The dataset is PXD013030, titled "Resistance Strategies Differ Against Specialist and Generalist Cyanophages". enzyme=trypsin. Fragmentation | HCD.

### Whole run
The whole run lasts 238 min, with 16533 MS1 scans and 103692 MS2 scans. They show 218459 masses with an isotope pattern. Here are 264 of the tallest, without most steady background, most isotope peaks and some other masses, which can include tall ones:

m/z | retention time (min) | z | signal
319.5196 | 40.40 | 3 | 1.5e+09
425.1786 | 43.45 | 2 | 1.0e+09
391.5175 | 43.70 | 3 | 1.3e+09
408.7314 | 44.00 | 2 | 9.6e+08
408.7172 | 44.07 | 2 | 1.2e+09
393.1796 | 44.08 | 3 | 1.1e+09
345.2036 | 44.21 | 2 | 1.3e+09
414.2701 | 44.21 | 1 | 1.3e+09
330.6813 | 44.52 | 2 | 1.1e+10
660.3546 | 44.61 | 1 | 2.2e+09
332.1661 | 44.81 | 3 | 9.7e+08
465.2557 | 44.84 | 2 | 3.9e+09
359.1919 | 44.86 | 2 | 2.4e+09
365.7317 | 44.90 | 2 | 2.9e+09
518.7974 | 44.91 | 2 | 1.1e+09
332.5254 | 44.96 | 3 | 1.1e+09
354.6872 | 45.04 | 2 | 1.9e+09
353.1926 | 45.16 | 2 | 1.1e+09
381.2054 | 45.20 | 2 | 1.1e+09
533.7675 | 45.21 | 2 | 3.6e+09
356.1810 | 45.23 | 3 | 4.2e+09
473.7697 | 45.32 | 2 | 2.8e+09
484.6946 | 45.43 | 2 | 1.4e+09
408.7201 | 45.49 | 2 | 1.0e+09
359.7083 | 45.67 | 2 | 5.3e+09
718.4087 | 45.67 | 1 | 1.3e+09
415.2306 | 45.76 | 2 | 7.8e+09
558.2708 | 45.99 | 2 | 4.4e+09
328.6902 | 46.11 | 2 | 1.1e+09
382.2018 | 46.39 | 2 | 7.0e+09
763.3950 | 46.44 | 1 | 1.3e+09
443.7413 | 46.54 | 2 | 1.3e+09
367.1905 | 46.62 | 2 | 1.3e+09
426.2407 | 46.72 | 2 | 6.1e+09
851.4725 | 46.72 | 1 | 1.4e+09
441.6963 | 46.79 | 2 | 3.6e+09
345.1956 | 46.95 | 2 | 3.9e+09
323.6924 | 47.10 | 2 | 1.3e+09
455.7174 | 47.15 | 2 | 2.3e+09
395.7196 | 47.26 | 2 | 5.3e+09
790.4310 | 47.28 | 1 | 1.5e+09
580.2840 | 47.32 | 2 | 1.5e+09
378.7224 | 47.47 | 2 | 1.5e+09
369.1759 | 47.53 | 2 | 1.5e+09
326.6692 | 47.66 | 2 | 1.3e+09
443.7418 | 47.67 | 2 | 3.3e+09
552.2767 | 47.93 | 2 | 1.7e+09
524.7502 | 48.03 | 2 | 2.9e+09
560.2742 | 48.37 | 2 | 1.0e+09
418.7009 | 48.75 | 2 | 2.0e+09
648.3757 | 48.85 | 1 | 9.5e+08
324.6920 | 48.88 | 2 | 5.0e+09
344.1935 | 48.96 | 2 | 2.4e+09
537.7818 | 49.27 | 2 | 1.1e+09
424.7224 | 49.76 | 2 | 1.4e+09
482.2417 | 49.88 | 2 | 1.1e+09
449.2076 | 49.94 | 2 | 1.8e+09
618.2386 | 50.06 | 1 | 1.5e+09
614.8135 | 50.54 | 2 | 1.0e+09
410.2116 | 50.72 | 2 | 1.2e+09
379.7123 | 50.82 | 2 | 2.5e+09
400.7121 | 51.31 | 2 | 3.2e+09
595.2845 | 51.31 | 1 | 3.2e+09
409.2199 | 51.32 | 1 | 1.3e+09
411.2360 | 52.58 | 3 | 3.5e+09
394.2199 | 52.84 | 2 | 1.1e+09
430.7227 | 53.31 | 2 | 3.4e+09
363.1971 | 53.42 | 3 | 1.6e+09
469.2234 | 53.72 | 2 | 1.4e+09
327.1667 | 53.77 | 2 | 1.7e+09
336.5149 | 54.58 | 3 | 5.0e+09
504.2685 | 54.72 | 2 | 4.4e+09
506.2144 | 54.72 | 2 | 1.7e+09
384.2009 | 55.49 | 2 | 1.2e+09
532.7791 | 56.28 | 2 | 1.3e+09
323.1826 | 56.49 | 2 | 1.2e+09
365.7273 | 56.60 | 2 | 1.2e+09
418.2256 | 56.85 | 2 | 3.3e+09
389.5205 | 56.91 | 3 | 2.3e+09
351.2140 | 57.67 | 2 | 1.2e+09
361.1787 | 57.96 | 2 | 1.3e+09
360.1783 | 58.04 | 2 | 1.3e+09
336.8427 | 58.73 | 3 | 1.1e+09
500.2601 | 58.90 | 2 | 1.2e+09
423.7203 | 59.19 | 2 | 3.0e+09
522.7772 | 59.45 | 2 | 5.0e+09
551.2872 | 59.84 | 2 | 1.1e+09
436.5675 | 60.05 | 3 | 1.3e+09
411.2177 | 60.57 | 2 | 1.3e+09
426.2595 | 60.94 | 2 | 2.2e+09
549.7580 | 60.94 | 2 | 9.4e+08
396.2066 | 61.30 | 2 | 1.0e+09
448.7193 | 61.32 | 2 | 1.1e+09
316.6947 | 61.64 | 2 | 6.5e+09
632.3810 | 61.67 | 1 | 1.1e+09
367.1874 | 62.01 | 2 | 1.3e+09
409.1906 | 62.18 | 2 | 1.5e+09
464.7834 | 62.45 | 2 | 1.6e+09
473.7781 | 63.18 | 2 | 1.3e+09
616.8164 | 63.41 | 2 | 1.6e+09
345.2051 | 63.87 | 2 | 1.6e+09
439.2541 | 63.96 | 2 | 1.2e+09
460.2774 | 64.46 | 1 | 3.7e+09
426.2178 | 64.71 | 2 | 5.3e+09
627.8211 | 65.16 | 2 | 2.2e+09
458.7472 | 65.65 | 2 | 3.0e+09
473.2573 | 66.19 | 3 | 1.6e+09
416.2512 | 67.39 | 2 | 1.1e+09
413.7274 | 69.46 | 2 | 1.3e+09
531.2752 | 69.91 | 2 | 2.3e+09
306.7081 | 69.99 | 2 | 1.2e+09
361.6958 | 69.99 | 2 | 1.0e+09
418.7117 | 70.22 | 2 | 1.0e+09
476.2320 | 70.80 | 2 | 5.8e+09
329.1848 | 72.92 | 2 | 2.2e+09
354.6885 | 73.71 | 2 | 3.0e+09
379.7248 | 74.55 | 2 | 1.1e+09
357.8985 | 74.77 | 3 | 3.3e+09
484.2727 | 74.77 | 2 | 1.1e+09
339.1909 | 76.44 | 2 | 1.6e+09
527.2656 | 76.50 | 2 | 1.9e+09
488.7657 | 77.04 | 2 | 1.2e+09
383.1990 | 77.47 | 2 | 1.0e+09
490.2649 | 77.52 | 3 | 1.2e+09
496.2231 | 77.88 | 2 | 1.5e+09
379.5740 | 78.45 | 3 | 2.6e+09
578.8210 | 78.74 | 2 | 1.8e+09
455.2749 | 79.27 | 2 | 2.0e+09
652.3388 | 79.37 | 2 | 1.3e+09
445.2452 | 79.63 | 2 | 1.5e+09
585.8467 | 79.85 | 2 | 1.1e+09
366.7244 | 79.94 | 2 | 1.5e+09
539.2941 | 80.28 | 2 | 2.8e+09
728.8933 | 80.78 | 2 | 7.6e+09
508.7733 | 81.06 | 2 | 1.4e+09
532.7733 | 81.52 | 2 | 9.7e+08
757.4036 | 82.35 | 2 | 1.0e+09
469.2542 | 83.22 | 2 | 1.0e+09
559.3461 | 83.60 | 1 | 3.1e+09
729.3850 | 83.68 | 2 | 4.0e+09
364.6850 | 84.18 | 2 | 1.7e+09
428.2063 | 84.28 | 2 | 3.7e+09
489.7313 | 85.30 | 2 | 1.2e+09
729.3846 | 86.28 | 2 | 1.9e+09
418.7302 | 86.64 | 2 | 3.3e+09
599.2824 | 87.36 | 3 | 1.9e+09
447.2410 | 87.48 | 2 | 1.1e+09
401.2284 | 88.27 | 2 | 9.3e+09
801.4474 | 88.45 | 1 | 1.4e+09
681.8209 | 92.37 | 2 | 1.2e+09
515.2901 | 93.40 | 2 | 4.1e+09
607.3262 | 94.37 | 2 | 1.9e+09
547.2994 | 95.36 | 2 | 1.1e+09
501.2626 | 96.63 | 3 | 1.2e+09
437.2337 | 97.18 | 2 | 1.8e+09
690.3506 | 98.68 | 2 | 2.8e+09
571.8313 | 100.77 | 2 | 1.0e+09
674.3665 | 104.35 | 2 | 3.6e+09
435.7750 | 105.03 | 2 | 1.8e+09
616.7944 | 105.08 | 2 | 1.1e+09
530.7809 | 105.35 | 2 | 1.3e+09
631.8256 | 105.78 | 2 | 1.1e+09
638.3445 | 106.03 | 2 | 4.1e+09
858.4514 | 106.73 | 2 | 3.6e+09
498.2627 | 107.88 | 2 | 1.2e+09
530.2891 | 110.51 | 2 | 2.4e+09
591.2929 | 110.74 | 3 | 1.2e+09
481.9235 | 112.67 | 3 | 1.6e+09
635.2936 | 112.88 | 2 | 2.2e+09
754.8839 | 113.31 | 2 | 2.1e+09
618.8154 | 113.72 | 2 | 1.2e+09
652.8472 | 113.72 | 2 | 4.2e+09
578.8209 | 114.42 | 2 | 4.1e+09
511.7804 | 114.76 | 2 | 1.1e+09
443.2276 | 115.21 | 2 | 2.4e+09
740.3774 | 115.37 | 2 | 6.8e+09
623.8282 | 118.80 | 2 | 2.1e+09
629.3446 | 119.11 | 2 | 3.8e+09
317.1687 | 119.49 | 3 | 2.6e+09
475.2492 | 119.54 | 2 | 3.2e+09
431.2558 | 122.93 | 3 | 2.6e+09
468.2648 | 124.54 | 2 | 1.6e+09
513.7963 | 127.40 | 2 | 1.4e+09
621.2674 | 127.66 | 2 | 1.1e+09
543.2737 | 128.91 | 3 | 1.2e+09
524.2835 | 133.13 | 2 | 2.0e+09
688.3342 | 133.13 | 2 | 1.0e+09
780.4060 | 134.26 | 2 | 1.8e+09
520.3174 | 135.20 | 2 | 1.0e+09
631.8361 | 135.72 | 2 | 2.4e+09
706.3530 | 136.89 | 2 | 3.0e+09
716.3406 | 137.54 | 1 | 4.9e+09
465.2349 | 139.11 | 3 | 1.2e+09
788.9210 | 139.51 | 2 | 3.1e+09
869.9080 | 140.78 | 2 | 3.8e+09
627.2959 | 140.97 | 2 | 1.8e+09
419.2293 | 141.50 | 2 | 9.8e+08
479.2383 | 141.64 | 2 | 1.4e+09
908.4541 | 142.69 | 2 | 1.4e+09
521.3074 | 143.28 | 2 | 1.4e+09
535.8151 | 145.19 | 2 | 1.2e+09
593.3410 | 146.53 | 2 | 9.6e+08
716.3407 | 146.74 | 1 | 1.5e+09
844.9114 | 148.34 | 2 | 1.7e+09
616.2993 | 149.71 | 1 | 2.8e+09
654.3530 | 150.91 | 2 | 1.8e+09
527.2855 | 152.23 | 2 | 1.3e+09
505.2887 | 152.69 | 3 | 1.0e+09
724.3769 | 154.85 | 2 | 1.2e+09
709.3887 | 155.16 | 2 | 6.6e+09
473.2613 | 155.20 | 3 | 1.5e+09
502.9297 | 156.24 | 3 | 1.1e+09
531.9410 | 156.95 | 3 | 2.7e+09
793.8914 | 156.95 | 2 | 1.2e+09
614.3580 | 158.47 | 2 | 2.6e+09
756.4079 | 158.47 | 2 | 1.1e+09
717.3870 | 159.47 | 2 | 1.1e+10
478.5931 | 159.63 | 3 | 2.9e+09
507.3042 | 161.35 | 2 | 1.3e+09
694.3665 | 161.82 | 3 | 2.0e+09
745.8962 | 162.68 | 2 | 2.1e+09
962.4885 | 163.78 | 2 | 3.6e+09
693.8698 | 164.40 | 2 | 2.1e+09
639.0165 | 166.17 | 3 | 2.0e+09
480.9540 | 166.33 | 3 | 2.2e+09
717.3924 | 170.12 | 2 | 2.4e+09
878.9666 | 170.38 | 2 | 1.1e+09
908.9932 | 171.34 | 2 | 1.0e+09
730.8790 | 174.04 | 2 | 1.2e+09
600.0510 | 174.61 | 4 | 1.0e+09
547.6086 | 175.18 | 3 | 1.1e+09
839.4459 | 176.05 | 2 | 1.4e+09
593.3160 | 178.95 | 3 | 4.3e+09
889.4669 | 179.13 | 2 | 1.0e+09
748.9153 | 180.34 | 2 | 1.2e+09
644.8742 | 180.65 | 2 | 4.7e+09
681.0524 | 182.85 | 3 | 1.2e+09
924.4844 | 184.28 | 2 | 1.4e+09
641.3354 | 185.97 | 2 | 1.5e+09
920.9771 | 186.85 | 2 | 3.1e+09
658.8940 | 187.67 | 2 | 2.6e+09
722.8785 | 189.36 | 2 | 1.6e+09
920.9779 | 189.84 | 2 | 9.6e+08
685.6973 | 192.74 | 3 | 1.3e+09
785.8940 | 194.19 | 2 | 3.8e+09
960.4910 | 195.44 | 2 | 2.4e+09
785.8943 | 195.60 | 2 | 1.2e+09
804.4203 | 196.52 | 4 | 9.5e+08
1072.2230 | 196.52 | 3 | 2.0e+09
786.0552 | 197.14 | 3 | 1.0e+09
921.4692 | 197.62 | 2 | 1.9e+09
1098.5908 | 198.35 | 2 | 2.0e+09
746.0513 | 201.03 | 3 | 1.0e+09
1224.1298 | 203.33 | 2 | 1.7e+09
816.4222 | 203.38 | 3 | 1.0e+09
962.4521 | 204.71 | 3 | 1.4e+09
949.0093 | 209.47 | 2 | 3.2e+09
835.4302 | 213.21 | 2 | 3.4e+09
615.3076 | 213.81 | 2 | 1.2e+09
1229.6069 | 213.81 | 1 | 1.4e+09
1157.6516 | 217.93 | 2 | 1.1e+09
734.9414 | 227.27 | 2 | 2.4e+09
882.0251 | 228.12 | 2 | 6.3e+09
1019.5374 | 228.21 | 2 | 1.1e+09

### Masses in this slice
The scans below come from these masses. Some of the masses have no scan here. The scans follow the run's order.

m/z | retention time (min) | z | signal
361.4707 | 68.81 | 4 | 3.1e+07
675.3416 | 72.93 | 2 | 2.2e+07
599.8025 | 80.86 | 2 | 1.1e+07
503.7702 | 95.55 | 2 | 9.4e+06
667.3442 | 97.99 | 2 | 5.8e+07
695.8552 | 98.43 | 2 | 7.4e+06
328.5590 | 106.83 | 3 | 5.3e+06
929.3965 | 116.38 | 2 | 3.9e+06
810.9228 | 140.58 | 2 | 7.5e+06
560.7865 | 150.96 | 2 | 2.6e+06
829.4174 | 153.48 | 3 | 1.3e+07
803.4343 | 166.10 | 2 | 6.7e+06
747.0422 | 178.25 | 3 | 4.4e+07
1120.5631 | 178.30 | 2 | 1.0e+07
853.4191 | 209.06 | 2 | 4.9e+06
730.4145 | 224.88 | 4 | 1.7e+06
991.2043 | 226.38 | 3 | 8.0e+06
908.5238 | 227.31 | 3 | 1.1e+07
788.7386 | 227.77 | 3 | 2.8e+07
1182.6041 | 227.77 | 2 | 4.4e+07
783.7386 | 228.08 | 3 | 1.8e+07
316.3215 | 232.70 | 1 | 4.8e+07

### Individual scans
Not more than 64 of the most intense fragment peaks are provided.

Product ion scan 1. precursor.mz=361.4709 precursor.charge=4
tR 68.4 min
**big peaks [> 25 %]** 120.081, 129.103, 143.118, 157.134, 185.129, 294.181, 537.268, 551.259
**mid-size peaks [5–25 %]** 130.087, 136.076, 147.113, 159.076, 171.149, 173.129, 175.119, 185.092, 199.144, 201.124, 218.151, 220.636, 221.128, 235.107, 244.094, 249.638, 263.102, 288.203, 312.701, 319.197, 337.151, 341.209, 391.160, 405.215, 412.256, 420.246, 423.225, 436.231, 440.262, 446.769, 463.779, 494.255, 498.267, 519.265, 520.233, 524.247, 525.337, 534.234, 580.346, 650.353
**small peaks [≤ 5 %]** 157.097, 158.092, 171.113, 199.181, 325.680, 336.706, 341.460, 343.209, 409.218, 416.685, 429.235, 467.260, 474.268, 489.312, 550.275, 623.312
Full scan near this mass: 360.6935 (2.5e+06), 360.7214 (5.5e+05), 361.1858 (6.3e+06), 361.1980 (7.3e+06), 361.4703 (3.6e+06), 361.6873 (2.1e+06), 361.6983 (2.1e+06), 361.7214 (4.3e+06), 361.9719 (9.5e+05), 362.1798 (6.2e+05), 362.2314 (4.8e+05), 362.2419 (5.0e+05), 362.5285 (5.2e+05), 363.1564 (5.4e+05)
Fragment ions:
147.113 y1
218.151 y2
319.197 y3
420.246 y4
244.094 b2
412.256 b7²⁺
129.103 y1-H2O
130.087 y1-NH3
201.124 y2-NH3
467.260 b4-H2O
580.346 b5-H2O
446.769 b8-H2O²⁺
159.076 a1
Sequence: [Carbamidomethyl]-EGKLLKPSITTAK, probability 0.35

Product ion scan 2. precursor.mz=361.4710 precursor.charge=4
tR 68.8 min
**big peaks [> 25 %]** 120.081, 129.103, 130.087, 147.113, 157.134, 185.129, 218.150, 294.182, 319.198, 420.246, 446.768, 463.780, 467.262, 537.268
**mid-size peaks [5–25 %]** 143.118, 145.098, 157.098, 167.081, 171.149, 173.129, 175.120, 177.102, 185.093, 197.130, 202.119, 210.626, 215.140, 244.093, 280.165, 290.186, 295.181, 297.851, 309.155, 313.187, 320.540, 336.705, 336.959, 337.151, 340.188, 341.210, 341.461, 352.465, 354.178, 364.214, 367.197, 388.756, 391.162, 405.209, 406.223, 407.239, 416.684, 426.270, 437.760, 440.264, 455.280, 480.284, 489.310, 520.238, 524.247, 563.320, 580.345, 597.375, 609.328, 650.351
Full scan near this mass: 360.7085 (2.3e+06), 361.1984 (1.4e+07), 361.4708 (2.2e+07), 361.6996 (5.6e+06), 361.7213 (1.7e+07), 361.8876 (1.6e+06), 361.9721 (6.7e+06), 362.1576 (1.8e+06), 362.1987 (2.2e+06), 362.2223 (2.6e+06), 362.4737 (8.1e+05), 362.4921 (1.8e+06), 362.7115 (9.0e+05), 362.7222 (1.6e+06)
Fragment ions:
147.113 y1
218.150 y2
319.198 y3
420.246 y4
210.626 y4²⁺
244.093 b2
129.103 y1-H2O
130.087 y1-NH3
354.178 b3-H2O
467.262 b4-H2O
580.345 b5-H2O
446.768 b8-H2O²⁺
313.187 int(KPS)
426.270 int(LKPS)
Sequence: [Carbamidomethyl]-EGKLLKPSITTAK, probability 0.35

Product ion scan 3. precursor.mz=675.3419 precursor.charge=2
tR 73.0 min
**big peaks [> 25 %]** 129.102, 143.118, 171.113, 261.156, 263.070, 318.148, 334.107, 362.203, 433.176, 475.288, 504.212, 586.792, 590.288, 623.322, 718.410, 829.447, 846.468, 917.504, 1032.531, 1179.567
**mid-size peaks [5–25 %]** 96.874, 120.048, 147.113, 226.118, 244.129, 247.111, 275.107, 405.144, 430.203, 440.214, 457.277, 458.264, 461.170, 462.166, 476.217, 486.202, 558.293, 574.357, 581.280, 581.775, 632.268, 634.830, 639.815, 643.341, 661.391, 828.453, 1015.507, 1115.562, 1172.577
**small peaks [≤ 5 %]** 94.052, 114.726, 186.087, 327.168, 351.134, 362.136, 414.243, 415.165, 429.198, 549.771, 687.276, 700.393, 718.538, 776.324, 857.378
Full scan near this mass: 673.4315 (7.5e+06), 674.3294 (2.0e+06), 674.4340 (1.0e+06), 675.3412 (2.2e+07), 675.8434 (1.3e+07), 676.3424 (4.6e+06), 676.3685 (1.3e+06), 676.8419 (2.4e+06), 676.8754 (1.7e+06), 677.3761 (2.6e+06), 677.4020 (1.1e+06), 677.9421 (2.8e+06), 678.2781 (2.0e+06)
Fragment ions:
147.113 y1
261.156 y2
362.203 y3
475.288 y4
574.357 y5
661.391 y6
718.410 y7
846.468 y8
917.504 y9
1032.531 y10
1179.567 y11
590.288 y11²⁺
639.815 y12²⁺
171.113 b2
318.148 b3
433.176 b4
504.212 b5
632.268 b6
776.324 b8
129.102 y1-H2O
244.129 y2-NH3
457.277 y4-H2O
458.264 y4-NH3
700.393 y7-H2O
828.453 y8-H2O
829.447 y8-NH3
1015.507 y10-NH3
581.280 y11-H2O²⁺
581.775 y11-NH3²⁺
415.165 b4-H2O
440.214 b5-CH4SO
486.202 b5-H2O
857.378 b9-H2O
143.118 a2
476.217 a5
643.341 precursor-CH4SO²⁺
186.087 int(QG)
247.111 int(VM[Oxidation])
263.070 int(M[Oxidation]D)
334.107 int(M[Oxidation]DA)
362.136 int(VM[Oxidation]D)
462.166 int(M[Oxidation]DAQ)
Sequence: AVM[Oxidation]DAQGSVLTNK, probability 0.99

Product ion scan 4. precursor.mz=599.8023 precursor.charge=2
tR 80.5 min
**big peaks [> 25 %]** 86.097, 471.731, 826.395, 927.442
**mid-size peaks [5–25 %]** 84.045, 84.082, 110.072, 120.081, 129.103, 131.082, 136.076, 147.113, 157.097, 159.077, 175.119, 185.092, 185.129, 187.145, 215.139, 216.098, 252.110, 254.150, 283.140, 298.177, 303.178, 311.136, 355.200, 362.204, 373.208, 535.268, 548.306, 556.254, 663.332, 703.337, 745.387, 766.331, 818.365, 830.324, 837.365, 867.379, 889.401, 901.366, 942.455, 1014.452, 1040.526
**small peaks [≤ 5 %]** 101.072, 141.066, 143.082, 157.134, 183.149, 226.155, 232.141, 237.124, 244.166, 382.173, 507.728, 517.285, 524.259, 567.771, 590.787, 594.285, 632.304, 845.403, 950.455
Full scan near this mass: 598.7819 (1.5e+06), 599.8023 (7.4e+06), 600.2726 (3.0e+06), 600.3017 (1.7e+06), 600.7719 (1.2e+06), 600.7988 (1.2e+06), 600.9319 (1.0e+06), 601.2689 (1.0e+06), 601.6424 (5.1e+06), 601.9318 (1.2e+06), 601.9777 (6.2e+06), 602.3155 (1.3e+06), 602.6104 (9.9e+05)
Fragment ions:
147.113 y1
362.204 y3
548.306 y5
663.332 y6
826.395 y7
927.442 y8
1040.526 y9
159.077 b2
373.208 b4
129.103 y1-H2O
141.066 b2-H2O
254.150 b3-H2O
355.200 b4-H2O
131.082 a2
244.166 a3
187.145 int(TI-CO)
215.139 int(TI)
216.098 int(NT)
84.082 imm K-NH3
86.097 imm L/I
136.076 imm Y
Sequence: GTITYDSVNTK, probability 0.99

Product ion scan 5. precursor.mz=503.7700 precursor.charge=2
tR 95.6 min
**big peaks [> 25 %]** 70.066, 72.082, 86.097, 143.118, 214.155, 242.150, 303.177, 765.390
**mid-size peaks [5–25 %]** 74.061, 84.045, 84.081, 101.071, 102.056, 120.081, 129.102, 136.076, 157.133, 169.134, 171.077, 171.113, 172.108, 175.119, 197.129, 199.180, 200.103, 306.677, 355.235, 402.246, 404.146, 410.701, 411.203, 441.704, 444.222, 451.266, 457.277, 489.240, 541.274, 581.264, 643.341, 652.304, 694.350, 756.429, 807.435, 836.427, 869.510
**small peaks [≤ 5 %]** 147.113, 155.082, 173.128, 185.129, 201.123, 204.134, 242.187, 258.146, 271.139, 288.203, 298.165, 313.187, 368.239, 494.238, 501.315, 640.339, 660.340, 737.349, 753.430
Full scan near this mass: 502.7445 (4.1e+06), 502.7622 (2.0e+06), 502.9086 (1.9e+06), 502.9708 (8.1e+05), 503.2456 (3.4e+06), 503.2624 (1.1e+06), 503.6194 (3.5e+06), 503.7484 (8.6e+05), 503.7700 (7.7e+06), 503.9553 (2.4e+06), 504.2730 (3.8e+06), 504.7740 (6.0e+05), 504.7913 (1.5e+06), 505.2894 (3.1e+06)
Fragment ions:
175.119 y1
303.177 y2
489.240 y4
652.304 y5
765.390 y6
836.427 y7
171.113 b1
242.150 b2
355.235 b3
143.118 a1
214.155 a2
157.133 int(AL-CO)
185.129 int(AL)
84.045 imm Q-NH3
86.097 imm L/I
101.071 imm Q
136.076 imm Y
Sequence: [Carbamidomethyl]-LALYADQR, probability 0.85

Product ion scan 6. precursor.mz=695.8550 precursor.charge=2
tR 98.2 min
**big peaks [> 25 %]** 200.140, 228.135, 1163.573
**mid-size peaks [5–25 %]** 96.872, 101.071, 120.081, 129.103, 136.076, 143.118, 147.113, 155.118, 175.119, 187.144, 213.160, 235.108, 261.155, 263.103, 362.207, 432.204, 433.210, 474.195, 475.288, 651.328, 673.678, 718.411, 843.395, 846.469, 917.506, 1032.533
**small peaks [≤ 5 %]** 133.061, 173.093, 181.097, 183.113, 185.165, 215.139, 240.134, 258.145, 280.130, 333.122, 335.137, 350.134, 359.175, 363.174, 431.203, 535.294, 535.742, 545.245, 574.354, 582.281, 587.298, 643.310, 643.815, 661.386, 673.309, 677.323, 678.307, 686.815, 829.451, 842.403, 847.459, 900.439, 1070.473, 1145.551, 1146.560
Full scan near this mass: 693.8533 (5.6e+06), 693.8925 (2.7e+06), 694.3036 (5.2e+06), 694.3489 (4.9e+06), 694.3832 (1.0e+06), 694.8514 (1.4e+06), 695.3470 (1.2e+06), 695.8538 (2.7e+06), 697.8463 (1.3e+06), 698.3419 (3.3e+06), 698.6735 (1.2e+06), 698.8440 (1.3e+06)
Compared with scan 3, the neutral mass is about 41.03 Da heavier. The peaks in common include scan 3's y3, y4, y5, y6, y7, y8, y9 and y10. Shifted by that mass: that scan's b3 to 359.175, b5 to 545.245.
Fragment ions:
147.113 y1
261.155 y2
362.207 y3
475.288 y4
574.354 y5
661.386 y6
718.411 y7
846.469 y8
917.506 y9
1032.533 y10
1163.573 y11
228.135 b2
359.175 b3
545.245 b5
129.103 y1-H2O
101.071 a1
200.140 a2
185.165 int(VL-CO)
187.144 int(LT-CO)
213.160 int(VL)
215.139 int(LT)
Sequence: [Carbamidomethyl]-AVMDAQGSVLTNK, probability 0.60

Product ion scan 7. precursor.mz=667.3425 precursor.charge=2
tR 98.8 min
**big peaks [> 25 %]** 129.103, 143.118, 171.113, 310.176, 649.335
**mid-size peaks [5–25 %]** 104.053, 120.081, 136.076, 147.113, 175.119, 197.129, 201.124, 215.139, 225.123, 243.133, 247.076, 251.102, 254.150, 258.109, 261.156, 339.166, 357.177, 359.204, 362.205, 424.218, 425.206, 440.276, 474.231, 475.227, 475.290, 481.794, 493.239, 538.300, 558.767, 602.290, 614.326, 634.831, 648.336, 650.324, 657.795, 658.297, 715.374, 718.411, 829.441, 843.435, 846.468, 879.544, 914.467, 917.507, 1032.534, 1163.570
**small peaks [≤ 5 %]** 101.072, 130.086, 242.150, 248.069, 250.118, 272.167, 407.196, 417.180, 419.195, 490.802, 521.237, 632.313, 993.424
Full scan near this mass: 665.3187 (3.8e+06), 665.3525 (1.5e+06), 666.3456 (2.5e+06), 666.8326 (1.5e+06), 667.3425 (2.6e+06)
Relative to scan 3, the neutral mass is about 16.00 Da lighter. The peaks in common include that scan's y1, y2, y3, y4, y7, y8, y9 and y10. Shifted by that mass: that scan's b4 to 417.180, y11 to 1163.570.
Fragment ions:
147.113 y1
261.156 y2
362.205 y3
475.290 y4
718.411 y7
846.468 y8
917.507 y9
1032.534 y10
1163.570 y11
171.113 b2
417.180 b4
129.103 y1-H2O
130.086 y1-NH3
829.441 y8-NH3
143.118 a2
101.072 imm Q
104.053 imm M
Sequence: AVMDAQGSVLTNK, probability 0.99

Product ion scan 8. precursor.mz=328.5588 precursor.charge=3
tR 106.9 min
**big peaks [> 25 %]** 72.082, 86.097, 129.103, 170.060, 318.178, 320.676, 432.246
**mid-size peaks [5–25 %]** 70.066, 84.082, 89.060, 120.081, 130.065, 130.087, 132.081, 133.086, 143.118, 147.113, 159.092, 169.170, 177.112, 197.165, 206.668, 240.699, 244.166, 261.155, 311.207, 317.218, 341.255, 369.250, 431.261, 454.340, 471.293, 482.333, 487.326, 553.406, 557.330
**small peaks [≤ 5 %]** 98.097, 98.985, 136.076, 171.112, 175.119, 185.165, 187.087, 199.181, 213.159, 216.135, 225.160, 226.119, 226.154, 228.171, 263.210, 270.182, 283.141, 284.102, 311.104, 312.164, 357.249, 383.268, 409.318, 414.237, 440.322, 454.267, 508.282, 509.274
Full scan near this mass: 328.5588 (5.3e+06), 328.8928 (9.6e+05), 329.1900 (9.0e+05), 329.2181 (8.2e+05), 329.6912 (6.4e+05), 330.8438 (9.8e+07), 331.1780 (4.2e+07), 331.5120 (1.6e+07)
Fragment ions:
147.113 y1
261.155 y2
318.178 y3
431.261 y4
216.135 y4²⁺
228.171 b2
341.255 b3
440.322 b4
553.406 b5
129.103 y1-H2O
130.087 y1-NH3
414.237 y4-NH3
383.268 int(VLIG)
454.340 int(KLVL)
72.082 imm V
84.082 imm K-NH3
86.097 imm L/I
Sequence: VKLVLIGNK, probability 0.99

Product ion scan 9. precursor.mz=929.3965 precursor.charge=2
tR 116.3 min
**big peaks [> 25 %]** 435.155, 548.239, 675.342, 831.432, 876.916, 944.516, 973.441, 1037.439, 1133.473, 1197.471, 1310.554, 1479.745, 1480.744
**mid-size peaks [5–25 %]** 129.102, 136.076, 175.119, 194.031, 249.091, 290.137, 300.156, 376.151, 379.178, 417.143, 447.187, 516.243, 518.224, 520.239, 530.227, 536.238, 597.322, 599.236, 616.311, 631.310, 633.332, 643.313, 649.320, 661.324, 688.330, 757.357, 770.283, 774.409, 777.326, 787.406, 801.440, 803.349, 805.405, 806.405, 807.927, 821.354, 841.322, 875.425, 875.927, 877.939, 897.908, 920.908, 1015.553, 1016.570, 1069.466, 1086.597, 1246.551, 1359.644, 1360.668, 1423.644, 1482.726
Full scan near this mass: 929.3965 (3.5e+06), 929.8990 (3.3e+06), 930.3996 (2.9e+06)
Fragment ions: -
Sequence: unknown

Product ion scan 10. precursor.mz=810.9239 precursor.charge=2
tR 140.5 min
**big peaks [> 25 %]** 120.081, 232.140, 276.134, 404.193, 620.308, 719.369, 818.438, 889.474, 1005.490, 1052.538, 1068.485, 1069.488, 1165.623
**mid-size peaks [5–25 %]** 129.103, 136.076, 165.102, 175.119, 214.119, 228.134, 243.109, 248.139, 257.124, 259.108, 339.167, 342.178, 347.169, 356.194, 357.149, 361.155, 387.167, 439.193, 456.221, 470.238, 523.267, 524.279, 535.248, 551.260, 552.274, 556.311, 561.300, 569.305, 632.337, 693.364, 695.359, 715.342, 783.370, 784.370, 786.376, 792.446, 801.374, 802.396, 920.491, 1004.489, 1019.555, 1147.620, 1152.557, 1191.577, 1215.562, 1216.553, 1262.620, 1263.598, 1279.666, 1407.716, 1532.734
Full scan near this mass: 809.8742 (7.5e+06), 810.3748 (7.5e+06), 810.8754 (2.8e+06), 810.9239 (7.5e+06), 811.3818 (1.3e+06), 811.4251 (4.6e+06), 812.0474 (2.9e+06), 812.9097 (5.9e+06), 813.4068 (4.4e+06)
Fragment ions:
693.364 y7
920.491 y9
1019.555 y10
1147.620 y11
1407.716 y13
214.119 b2
361.155 b3
129.103 y1-H2O
695.359 y13-H2O²⁺
456.221 b4-H2O
Sequence: VNM[Oxidation]LQVQVGM[Oxidation]LASAK, probability 0.90
Probable second peptide in the scan: FQQFPGMYPTM[Oxidation]AGK/2 at m/z 809.87, with b2 276.134, b3 404.193, b4 551.260, y6 620.308, y7 783.370, y10 1068.485, y11 1215.562

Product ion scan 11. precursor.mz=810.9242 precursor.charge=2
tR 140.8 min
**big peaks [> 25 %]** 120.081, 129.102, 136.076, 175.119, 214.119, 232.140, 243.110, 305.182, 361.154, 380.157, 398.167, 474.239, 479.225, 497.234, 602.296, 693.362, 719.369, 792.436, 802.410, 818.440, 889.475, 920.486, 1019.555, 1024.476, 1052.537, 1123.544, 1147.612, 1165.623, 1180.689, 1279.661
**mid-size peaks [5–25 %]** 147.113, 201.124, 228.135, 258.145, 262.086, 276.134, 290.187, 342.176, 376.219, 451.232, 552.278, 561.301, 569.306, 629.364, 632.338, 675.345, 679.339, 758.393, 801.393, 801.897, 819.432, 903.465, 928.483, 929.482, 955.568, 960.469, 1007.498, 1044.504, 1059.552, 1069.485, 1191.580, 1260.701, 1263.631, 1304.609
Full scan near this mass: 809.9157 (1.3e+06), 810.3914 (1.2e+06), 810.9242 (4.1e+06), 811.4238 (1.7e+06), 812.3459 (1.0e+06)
Same precursor as scan 10 and at about the same time. Shared peaks include that scan's b2, b3, y7, y9, y10 and y11.
Fragment ions:
147.113 y1
305.182 y3
376.219 y4
693.362 y7
792.436 y8
920.486 y9
1019.555 y10
1147.612 y11
1260.701 y12
214.119 b2
361.154 b3
474.239 b4
602.296 b5
928.483 b8
129.102 y1-H2O
201.124 y2-NH3
629.364 y7-CH4SO
675.345 y7-H2O
903.465 y9-NH3
802.410 precursor-NH3²⁺
Sequence: VNM[Oxidation]LQVQVGM[Oxidation]LASAK, probability 0.99

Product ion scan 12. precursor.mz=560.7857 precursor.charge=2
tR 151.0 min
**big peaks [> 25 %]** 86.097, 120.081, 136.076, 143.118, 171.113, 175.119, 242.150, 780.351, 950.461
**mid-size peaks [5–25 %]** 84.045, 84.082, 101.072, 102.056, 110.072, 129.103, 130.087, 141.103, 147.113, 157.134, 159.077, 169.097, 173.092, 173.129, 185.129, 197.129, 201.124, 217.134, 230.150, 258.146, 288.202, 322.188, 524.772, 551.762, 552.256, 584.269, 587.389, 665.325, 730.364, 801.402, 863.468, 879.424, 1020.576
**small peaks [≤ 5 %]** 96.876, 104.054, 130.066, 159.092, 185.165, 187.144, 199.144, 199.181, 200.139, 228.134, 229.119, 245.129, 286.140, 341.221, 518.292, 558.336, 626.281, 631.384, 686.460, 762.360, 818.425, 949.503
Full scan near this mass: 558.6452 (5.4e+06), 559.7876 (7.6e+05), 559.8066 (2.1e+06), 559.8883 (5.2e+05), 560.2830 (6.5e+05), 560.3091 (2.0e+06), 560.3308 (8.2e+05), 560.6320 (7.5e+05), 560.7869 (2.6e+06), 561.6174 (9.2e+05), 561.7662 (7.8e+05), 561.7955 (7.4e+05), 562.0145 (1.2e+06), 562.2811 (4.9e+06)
Fragment ions:
175.119 y1
322.188 y2
665.325 y5
780.351 y6
879.424 y7
950.461 y8
171.113 b2
242.150 b3
341.221 b4
143.118 a2
201.124 int(DL-CO)
229.119 int(DL)
286.140 int(AVD)
86.097 imm L/I
120.081 imm F
Sequence: AVAVDLN[Deamidated]DFR, probability 0.95

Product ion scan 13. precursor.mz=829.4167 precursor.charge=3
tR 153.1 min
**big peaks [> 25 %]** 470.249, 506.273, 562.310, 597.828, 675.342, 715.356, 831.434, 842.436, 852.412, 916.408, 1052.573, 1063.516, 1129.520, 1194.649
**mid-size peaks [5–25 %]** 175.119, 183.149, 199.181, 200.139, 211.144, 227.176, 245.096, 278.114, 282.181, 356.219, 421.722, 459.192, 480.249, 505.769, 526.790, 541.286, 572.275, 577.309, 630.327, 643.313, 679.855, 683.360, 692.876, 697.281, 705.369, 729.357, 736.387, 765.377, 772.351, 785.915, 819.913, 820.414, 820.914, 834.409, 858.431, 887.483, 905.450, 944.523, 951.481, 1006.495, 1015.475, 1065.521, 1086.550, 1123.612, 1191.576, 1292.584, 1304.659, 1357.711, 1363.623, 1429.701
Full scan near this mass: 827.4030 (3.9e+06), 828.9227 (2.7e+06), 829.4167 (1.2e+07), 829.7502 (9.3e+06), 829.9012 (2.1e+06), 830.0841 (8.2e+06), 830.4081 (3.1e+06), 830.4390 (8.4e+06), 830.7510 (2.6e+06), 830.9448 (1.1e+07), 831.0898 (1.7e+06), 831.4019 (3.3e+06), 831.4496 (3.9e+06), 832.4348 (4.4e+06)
Fragment ions:
480.249 y4
643.313 y5
772.351 y6
916.408 y8
1015.475 y9
1129.520 y10
1292.584 y11
1363.623 y12
729.357 b6
842.436 b7
421.722 b7²⁺
470.249 b8²⁺
1052.573 b9
526.790 b9²⁺
1123.612 b10
562.310 b10²⁺
1194.649 b11
597.828 b11²⁺
1357.711 b12
736.387 b13²⁺
785.915 b14²⁺
852.412 y8-CH4SO
951.481 y9-CH4SO
1065.521 y10-CH4SO
765.377 y14-H2O²⁺
820.914 b15-NH3²⁺
183.149 int(LP-CO)
211.144 int(LP)
278.114 int(YN)
282.181 int(PIA)
630.327 int(PIAAYN)
Sequence: LRNESELPIAAYNVSGEYSM[Oxidation]VK, probability 0.99

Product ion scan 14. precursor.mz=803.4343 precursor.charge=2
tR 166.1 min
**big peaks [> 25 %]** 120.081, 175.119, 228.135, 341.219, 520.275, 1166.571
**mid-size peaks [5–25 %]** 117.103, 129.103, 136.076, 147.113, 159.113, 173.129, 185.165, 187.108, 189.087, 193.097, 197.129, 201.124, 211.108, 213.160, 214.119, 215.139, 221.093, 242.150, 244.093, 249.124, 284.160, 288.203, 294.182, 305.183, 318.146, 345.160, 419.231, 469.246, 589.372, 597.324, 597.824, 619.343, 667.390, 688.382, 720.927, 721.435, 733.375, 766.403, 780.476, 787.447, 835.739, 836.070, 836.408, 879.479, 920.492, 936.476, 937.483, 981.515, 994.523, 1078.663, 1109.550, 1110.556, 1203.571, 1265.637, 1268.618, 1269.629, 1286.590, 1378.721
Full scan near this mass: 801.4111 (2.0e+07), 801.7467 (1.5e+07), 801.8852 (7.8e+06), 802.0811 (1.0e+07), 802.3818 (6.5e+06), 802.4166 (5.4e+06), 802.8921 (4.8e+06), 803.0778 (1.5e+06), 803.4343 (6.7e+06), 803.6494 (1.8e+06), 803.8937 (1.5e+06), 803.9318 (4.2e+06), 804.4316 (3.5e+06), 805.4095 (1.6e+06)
Fragment ions:
147.113 y1
305.183 y3
920.492 y9
214.119 b2
345.160 b3
129.103 y1-H2O
201.124 y2-NH3
Sequence: VNMLQVQVGM[Oxidation]LASAK selected as M+1, probability 0.35

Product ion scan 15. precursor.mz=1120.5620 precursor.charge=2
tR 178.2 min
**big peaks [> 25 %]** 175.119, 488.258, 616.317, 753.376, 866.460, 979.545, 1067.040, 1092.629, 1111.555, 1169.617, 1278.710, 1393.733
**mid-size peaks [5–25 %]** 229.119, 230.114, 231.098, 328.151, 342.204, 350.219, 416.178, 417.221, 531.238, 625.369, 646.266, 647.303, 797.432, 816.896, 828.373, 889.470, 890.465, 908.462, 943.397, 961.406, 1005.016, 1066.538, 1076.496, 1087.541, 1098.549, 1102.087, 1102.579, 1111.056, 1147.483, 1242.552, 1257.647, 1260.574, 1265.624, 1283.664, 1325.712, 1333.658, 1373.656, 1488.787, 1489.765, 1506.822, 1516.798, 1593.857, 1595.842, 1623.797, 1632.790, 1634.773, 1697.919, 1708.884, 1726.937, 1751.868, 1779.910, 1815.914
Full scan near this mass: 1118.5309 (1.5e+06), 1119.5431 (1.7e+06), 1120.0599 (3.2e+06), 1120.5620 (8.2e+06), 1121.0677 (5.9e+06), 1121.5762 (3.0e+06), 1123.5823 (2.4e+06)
Fragment ions:
175.119 y1
417.221 y3
488.258 y4
616.317 y5
753.376 y6
866.460 y7
979.545 y8
1092.629 y9
1278.710 y10
1393.733 y11
1506.822 y12
1593.857 y13
797.432 y13²⁺
1708.884 y14
1779.910 y15
890.465 y15²⁺
1005.016 y17²⁺
231.098 b2
531.238 b5
646.266 b6
961.406 b9
1147.483 b10
1260.574 b11
1373.656 b12
1623.797 b14
1751.868 b15
828.373 b8-H2O
943.397 b9-H2O
1242.552 b11-H2O
1111.056 precursor-H2O²⁺
1111.555 precursor-NH3²⁺
229.119 int(LD)
230.114 int(TQ)
416.178 int(TQAD)
Sequence: TETQADSLDWLLLHQANQR selected as M+1, probability 0.99

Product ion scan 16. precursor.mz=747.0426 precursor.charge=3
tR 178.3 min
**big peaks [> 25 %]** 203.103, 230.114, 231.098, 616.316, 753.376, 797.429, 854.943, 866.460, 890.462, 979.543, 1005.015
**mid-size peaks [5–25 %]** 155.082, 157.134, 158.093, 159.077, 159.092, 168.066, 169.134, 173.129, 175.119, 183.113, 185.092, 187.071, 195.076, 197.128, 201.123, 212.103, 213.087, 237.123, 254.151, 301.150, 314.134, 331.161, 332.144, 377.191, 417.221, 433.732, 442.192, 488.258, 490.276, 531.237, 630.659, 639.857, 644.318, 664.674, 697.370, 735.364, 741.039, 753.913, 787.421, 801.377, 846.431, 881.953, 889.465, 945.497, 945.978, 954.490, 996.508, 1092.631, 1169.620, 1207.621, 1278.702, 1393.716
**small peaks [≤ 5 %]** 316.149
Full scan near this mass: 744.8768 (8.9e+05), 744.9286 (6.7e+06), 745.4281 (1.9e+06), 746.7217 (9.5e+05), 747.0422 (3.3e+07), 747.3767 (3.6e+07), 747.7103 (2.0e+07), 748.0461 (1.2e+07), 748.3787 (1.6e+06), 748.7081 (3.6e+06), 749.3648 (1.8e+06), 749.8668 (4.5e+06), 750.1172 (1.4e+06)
Fragment ions:
175.119 y1
417.221 y3
488.258 y4
616.316 y5
753.376 y6
377.191 y6²⁺
866.460 y7
433.732 y7²⁺
979.543 y8
490.276 y8²⁺
1092.631 y9
1278.702 y10
639.857 y10²⁺
697.370 y11²⁺
753.913 y12²⁺
797.429 y13²⁺
854.943 y14²⁺
890.462 y15²⁺
954.490 y16²⁺
1005.015 y17²⁺
231.098 b2
332.144 b3
531.237 b5
158.093 y1-NH3
846.431 y14-NH3²⁺
881.953 y15-NH3²⁺
945.978 y16-NH3²⁺
996.508 y17-NH3²⁺
213.087 b2-H2O
314.134 b3-H2O
442.192 b4-H2O
203.103 a2
741.039 precursor-H2O³⁺
159.077 int(AD-CO)
173.129 int(SL-CO)
183.113 int(SL-H2O)
187.071 int(AD)
201.123 int(SL)
212.103 int(TQ-H2O)
230.114 int(TQ)
301.150 int(TQA)
316.149 int(DSL)
159.092 imm W
Sequence: TETQADSLDWLLLHQANQR, probability 0.99

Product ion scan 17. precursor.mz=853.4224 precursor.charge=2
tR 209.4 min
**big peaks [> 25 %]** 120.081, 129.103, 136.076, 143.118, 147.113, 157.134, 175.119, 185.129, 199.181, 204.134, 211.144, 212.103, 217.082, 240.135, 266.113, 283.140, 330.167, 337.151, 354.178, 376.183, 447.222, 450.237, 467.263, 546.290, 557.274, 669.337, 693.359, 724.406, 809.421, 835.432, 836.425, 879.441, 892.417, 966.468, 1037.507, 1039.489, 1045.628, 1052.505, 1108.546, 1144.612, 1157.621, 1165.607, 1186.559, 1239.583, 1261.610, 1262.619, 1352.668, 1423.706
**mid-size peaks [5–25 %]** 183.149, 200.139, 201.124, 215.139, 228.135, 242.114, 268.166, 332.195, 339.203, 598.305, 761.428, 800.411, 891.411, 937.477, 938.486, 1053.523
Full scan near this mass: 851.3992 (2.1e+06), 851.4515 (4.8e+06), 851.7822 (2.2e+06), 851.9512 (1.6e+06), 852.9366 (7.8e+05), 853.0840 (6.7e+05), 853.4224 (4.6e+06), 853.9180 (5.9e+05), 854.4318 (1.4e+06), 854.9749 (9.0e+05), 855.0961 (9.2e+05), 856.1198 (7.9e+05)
Fragment ions:
147.113 y1
204.134 y2
376.183 y4
447.222 y5
546.290 y6
693.359 y7
879.441 y8
966.468 y9
1037.507 y10
1108.546 y11
1239.583 y12
1352.668 y13
1423.706 y14
212.103 b2
283.140 b3
354.178 b4
467.263 b5
598.305 b6
669.337 b7
129.103 y1-H2O
266.113 b3-NH3
337.151 b4-NH3
450.237 b5-NH3
157.134 int(AL-CO)
185.129 int(AL)
228.135 int(VAG)
240.135 int(PAA)
120.081 imm F
Sequence: NPAALMAASWFVAGDGK, probability 0.99

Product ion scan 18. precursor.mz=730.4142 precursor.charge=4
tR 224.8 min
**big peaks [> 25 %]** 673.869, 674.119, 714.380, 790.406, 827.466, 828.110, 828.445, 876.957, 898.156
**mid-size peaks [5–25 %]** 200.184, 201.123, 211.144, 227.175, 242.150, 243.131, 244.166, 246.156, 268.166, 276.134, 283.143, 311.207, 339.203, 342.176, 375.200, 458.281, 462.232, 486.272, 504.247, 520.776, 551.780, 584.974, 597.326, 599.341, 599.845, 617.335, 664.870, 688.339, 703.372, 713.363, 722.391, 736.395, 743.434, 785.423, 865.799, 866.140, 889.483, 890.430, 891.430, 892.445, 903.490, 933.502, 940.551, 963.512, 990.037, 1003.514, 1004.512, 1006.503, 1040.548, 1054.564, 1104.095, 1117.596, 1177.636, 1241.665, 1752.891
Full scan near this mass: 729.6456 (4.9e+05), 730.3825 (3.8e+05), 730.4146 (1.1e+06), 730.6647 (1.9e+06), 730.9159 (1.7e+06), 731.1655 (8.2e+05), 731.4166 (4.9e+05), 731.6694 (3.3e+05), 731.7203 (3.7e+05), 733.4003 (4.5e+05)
Fragment ions:
246.156 y2
375.200 y3
462.232 y4
703.372 y6
790.406 y7
903.490 y8
1040.548 y9
520.776 y9²⁺
1752.891 y16
876.957 y16²⁺
584.974 y16³⁺
933.502 y17²⁺
990.037 y18²⁺
1054.564 y19²⁺
1104.095 y20²⁺
736.395 y20³⁺
1177.636 y21²⁺
785.423 y21³⁺
1241.665 y23²⁺
828.110 y23³⁺
865.799 y24³⁺
898.156 y25³⁺
673.869 y25⁴⁺
227.175 b2
940.551 b9
201.123 int(IS)
211.144 int(IP)
242.150 int(QL)
268.166 int(PIG)
276.134 int(GAF)
339.203 int(PIGA)
486.272 int(PIGAF)
674.119 y25⁴⁺+i
828.445 y23³⁺+i
866.140 y24³⁺+i
Sequence: IIPIGAFVEILPGKEGMIHISQLSEAR, probability 0.99

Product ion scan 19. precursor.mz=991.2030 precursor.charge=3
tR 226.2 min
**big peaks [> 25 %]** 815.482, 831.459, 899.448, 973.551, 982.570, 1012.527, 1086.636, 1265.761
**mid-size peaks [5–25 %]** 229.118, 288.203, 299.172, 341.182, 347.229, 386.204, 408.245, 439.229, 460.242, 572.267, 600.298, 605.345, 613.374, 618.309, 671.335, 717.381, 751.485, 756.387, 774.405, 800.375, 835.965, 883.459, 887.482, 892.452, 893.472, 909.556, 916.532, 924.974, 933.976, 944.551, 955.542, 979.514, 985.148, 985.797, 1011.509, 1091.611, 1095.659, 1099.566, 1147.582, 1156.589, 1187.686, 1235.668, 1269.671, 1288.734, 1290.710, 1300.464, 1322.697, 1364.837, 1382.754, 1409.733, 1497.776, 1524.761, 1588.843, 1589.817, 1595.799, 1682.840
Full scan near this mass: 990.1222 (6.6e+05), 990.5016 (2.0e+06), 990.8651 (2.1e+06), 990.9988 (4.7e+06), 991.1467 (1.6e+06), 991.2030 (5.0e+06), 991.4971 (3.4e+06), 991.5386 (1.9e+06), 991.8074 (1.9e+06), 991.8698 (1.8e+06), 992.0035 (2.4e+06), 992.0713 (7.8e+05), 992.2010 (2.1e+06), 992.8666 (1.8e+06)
Fragment ions:
605.345 y5
815.482 y7
408.245 y7²⁺
916.532 y8
973.551 y9
1086.636 y10
1187.686 y11
1288.734 y12
1588.843 y15
572.267 b5
671.335 b6
800.375 b7
899.448 b8
1012.527 b9
1099.566 b10
1156.589 b11
1269.671 b12
1382.754 b13
1497.776 b14
1682.840 b16
892.452 b17²⁺
751.485 y7-CH4SO
909.556 y9-CH4SO
955.542 y9-H2O
883.459 b17-H2O²⁺
933.976 b18-H2O²⁺
229.118 int(VE)
Sequence: KEADQVEVLSGLLDGQTTLGTPIAM[Oxidation]LVR selected as M+1, probability 0.98

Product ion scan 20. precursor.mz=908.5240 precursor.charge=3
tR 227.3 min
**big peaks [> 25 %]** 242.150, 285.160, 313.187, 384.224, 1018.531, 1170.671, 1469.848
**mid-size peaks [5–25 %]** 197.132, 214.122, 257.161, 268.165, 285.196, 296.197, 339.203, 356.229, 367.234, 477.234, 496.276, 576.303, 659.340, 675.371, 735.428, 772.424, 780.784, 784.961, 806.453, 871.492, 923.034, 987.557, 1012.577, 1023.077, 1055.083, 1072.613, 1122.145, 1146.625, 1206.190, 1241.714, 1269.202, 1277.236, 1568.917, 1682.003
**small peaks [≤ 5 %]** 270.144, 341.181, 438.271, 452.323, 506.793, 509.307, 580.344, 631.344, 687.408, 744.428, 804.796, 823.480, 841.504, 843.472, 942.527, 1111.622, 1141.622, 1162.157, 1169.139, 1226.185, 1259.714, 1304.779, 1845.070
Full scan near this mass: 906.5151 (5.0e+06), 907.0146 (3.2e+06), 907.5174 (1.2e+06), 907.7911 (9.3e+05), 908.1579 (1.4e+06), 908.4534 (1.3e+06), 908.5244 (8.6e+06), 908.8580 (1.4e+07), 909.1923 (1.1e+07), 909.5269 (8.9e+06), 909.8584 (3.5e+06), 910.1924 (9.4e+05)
Fragment ions:
806.453 y7
1018.531 y9
1146.625 y10
1259.714 y11
1469.848 y13
735.428 y13²⁺
1568.917 y14
784.961 y14²⁺
1682.003 y15
841.504 y15²⁺
1845.070 y16
923.034 y16²⁺
987.557 y17²⁺
1023.077 y18²⁺
1072.613 y19²⁺
1122.145 y20²⁺
1170.671 y21²⁺
1206.190 y22²⁺
1241.714 y23²⁺
1277.236 y24²⁺
242.150 b3
313.187 b4
384.224 b5
580.344 b7
1162.157 y21-NH3²⁺
356.229 a5
268.165 int(APV)
296.197 int(PVV)
339.203 int(AAPV)
341.181 int(KPD)
367.234 int(APVV)
452.323 int(PLLK)
477.234 int(AEYL)
496.276 int(PVVAE)
659.340 int(PVVAEY)
Sequence: AVAAAPVVAEYLVPLLKPDGNALLYR, probability 0.99

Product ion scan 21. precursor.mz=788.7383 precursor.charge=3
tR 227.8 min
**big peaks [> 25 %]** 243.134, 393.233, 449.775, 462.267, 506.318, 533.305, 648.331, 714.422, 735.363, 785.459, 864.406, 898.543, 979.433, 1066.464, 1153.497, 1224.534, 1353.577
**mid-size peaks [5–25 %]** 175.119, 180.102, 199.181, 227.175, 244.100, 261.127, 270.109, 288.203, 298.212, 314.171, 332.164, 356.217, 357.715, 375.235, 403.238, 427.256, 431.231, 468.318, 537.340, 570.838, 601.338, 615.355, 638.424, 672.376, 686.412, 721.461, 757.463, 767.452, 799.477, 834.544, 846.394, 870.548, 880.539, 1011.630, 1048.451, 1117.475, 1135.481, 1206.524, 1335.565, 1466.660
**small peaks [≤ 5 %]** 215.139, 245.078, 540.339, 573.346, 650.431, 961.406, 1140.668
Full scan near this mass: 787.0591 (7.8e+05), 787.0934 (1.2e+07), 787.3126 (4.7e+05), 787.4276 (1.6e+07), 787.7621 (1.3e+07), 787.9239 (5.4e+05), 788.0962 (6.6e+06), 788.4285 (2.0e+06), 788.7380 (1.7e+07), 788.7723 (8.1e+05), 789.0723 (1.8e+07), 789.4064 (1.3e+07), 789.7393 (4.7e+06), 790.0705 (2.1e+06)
Fragment ions:
175.119 y1
288.203 y2
375.235 y3
462.267 y4
533.305 y5
648.331 y6
735.363 y7
864.406 y8
979.433 y9
1066.464 y10
1153.497 y11
1224.534 y12
1353.577 y13
1466.660 y14
261.127 b2
332.164 b3
431.231 b4
601.338 b6
714.422 b7
785.459 b8
898.543 b9
1011.630 b10
1140.668 b11
846.394 y8-H2O
1048.451 y10-H2O
1135.481 y11-H2O
1206.524 y12-H2O
1335.565 y13-H2O
537.340 b6-CH4SO
721.461 b8-CH4SO
767.452 b8-H2O
834.544 b9-CH4SO
880.539 b9-H2O
403.238 a4
573.346 a6
757.463 a8
870.548 a9
199.181 int(LL-CO)
215.139 int(LE-CO)
227.175 int(LL)
243.134 int(LE)
245.078 int(DE)
298.212 int(LLA)
314.171 int(LEA)
356.217 int(LLE)
427.256 int(ALLE)
Sequence: LM[Oxidation]AVGLLALLEASSDESDASSLR, probability 0.99

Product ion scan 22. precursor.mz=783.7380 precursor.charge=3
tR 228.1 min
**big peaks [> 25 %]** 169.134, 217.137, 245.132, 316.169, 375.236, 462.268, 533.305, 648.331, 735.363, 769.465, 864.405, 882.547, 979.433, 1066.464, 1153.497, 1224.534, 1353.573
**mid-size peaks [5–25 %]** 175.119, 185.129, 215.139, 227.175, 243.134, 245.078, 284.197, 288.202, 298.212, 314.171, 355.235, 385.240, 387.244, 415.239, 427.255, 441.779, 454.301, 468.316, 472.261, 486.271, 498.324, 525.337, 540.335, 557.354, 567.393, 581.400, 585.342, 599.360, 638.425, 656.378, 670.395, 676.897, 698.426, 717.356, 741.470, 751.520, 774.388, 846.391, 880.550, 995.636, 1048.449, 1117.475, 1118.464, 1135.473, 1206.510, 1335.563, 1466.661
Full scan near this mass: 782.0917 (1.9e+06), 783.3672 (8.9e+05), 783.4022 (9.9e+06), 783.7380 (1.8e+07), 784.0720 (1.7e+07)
Fragment ions:
175.119 y1
288.202 y2
375.236 y3
462.268 y4
533.305 y5
648.331 y6
735.363 y7
864.405 y8
979.433 y9
1066.464 y10
1153.497 y11
1224.534 y12
1353.573 y13
1466.661 y14
245.132 b2
316.169 b3
415.239 b4
472.261 b5
585.342 b6
698.426 b7
769.465 b8
882.547 b9
995.636 b10
717.356 y7-H2O
846.391 y8-H2O
1048.449 y10-H2O
1335.563 y13-H2O
217.137 a2
387.244 a4
741.470 a8
185.129 int(LA)
215.139 int(LE-CO)
227.175 int(LL)
243.134 int(LE)
245.078 int(DE)
284.197 int(GLL)
298.212 int(LLA)
314.171 int(LEA)
355.235 int(GLLA)
427.255 int(ALLE)
Sequence: LMAVGLLALLEASSDESDASSLR selected as M+1, probability 0.99

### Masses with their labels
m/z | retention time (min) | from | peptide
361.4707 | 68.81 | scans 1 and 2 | [Carbamidomethyl]-EGKLLKPSITTAK (only a guess)
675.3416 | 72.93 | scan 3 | AVM[Oxidation]DAQGSVLTNK
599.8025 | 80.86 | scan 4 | GTITYDSVNTK
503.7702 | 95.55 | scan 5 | [Carbamidomethyl]-LALYADQR
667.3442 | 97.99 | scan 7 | AVMDAQGSVLTNK
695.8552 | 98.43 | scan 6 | [Carbamidomethyl]-AVMDAQGSVLTNK (uncertain)
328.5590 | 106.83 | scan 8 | VKLVLIGNK
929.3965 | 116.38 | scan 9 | unknown
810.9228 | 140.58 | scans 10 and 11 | VNM[Oxidation]LQVQVGM[Oxidation]LASAK
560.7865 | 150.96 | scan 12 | AVAVDLN[Deamidated]DFR
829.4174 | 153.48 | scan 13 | LRNESELPIAAYNVSGEYSM[Oxidation]VK
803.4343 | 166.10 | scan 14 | VNMLQVQVGM[Oxidation]LASAK selected as M+1 (only a guess)
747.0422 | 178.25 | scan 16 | TETQADSLDWLLLHQANQR
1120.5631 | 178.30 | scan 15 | TETQADSLDWLLLHQANQR selected as M+1
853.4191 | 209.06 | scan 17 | NPAALMAASWFVAGDGK
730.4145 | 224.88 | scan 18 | IIPIGAFVEILPGKEGMIHISQLSEAR
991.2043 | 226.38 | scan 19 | KEADQVEVLSGLLDGQTTLGTPIAM[Oxidation]LVR selected as M+1
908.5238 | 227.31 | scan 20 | AVAAAPVVAEYLVPLLKPDGNALLYR
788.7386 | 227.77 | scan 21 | LM[Oxidation]AVGLLALLEASSDESDASSLR
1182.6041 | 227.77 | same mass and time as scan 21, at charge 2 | LM[Oxidation]AVGLLALLEASSDESDASSLR
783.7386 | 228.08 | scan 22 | LMAVGLLALLEASSDESDASSLR selected as M+1
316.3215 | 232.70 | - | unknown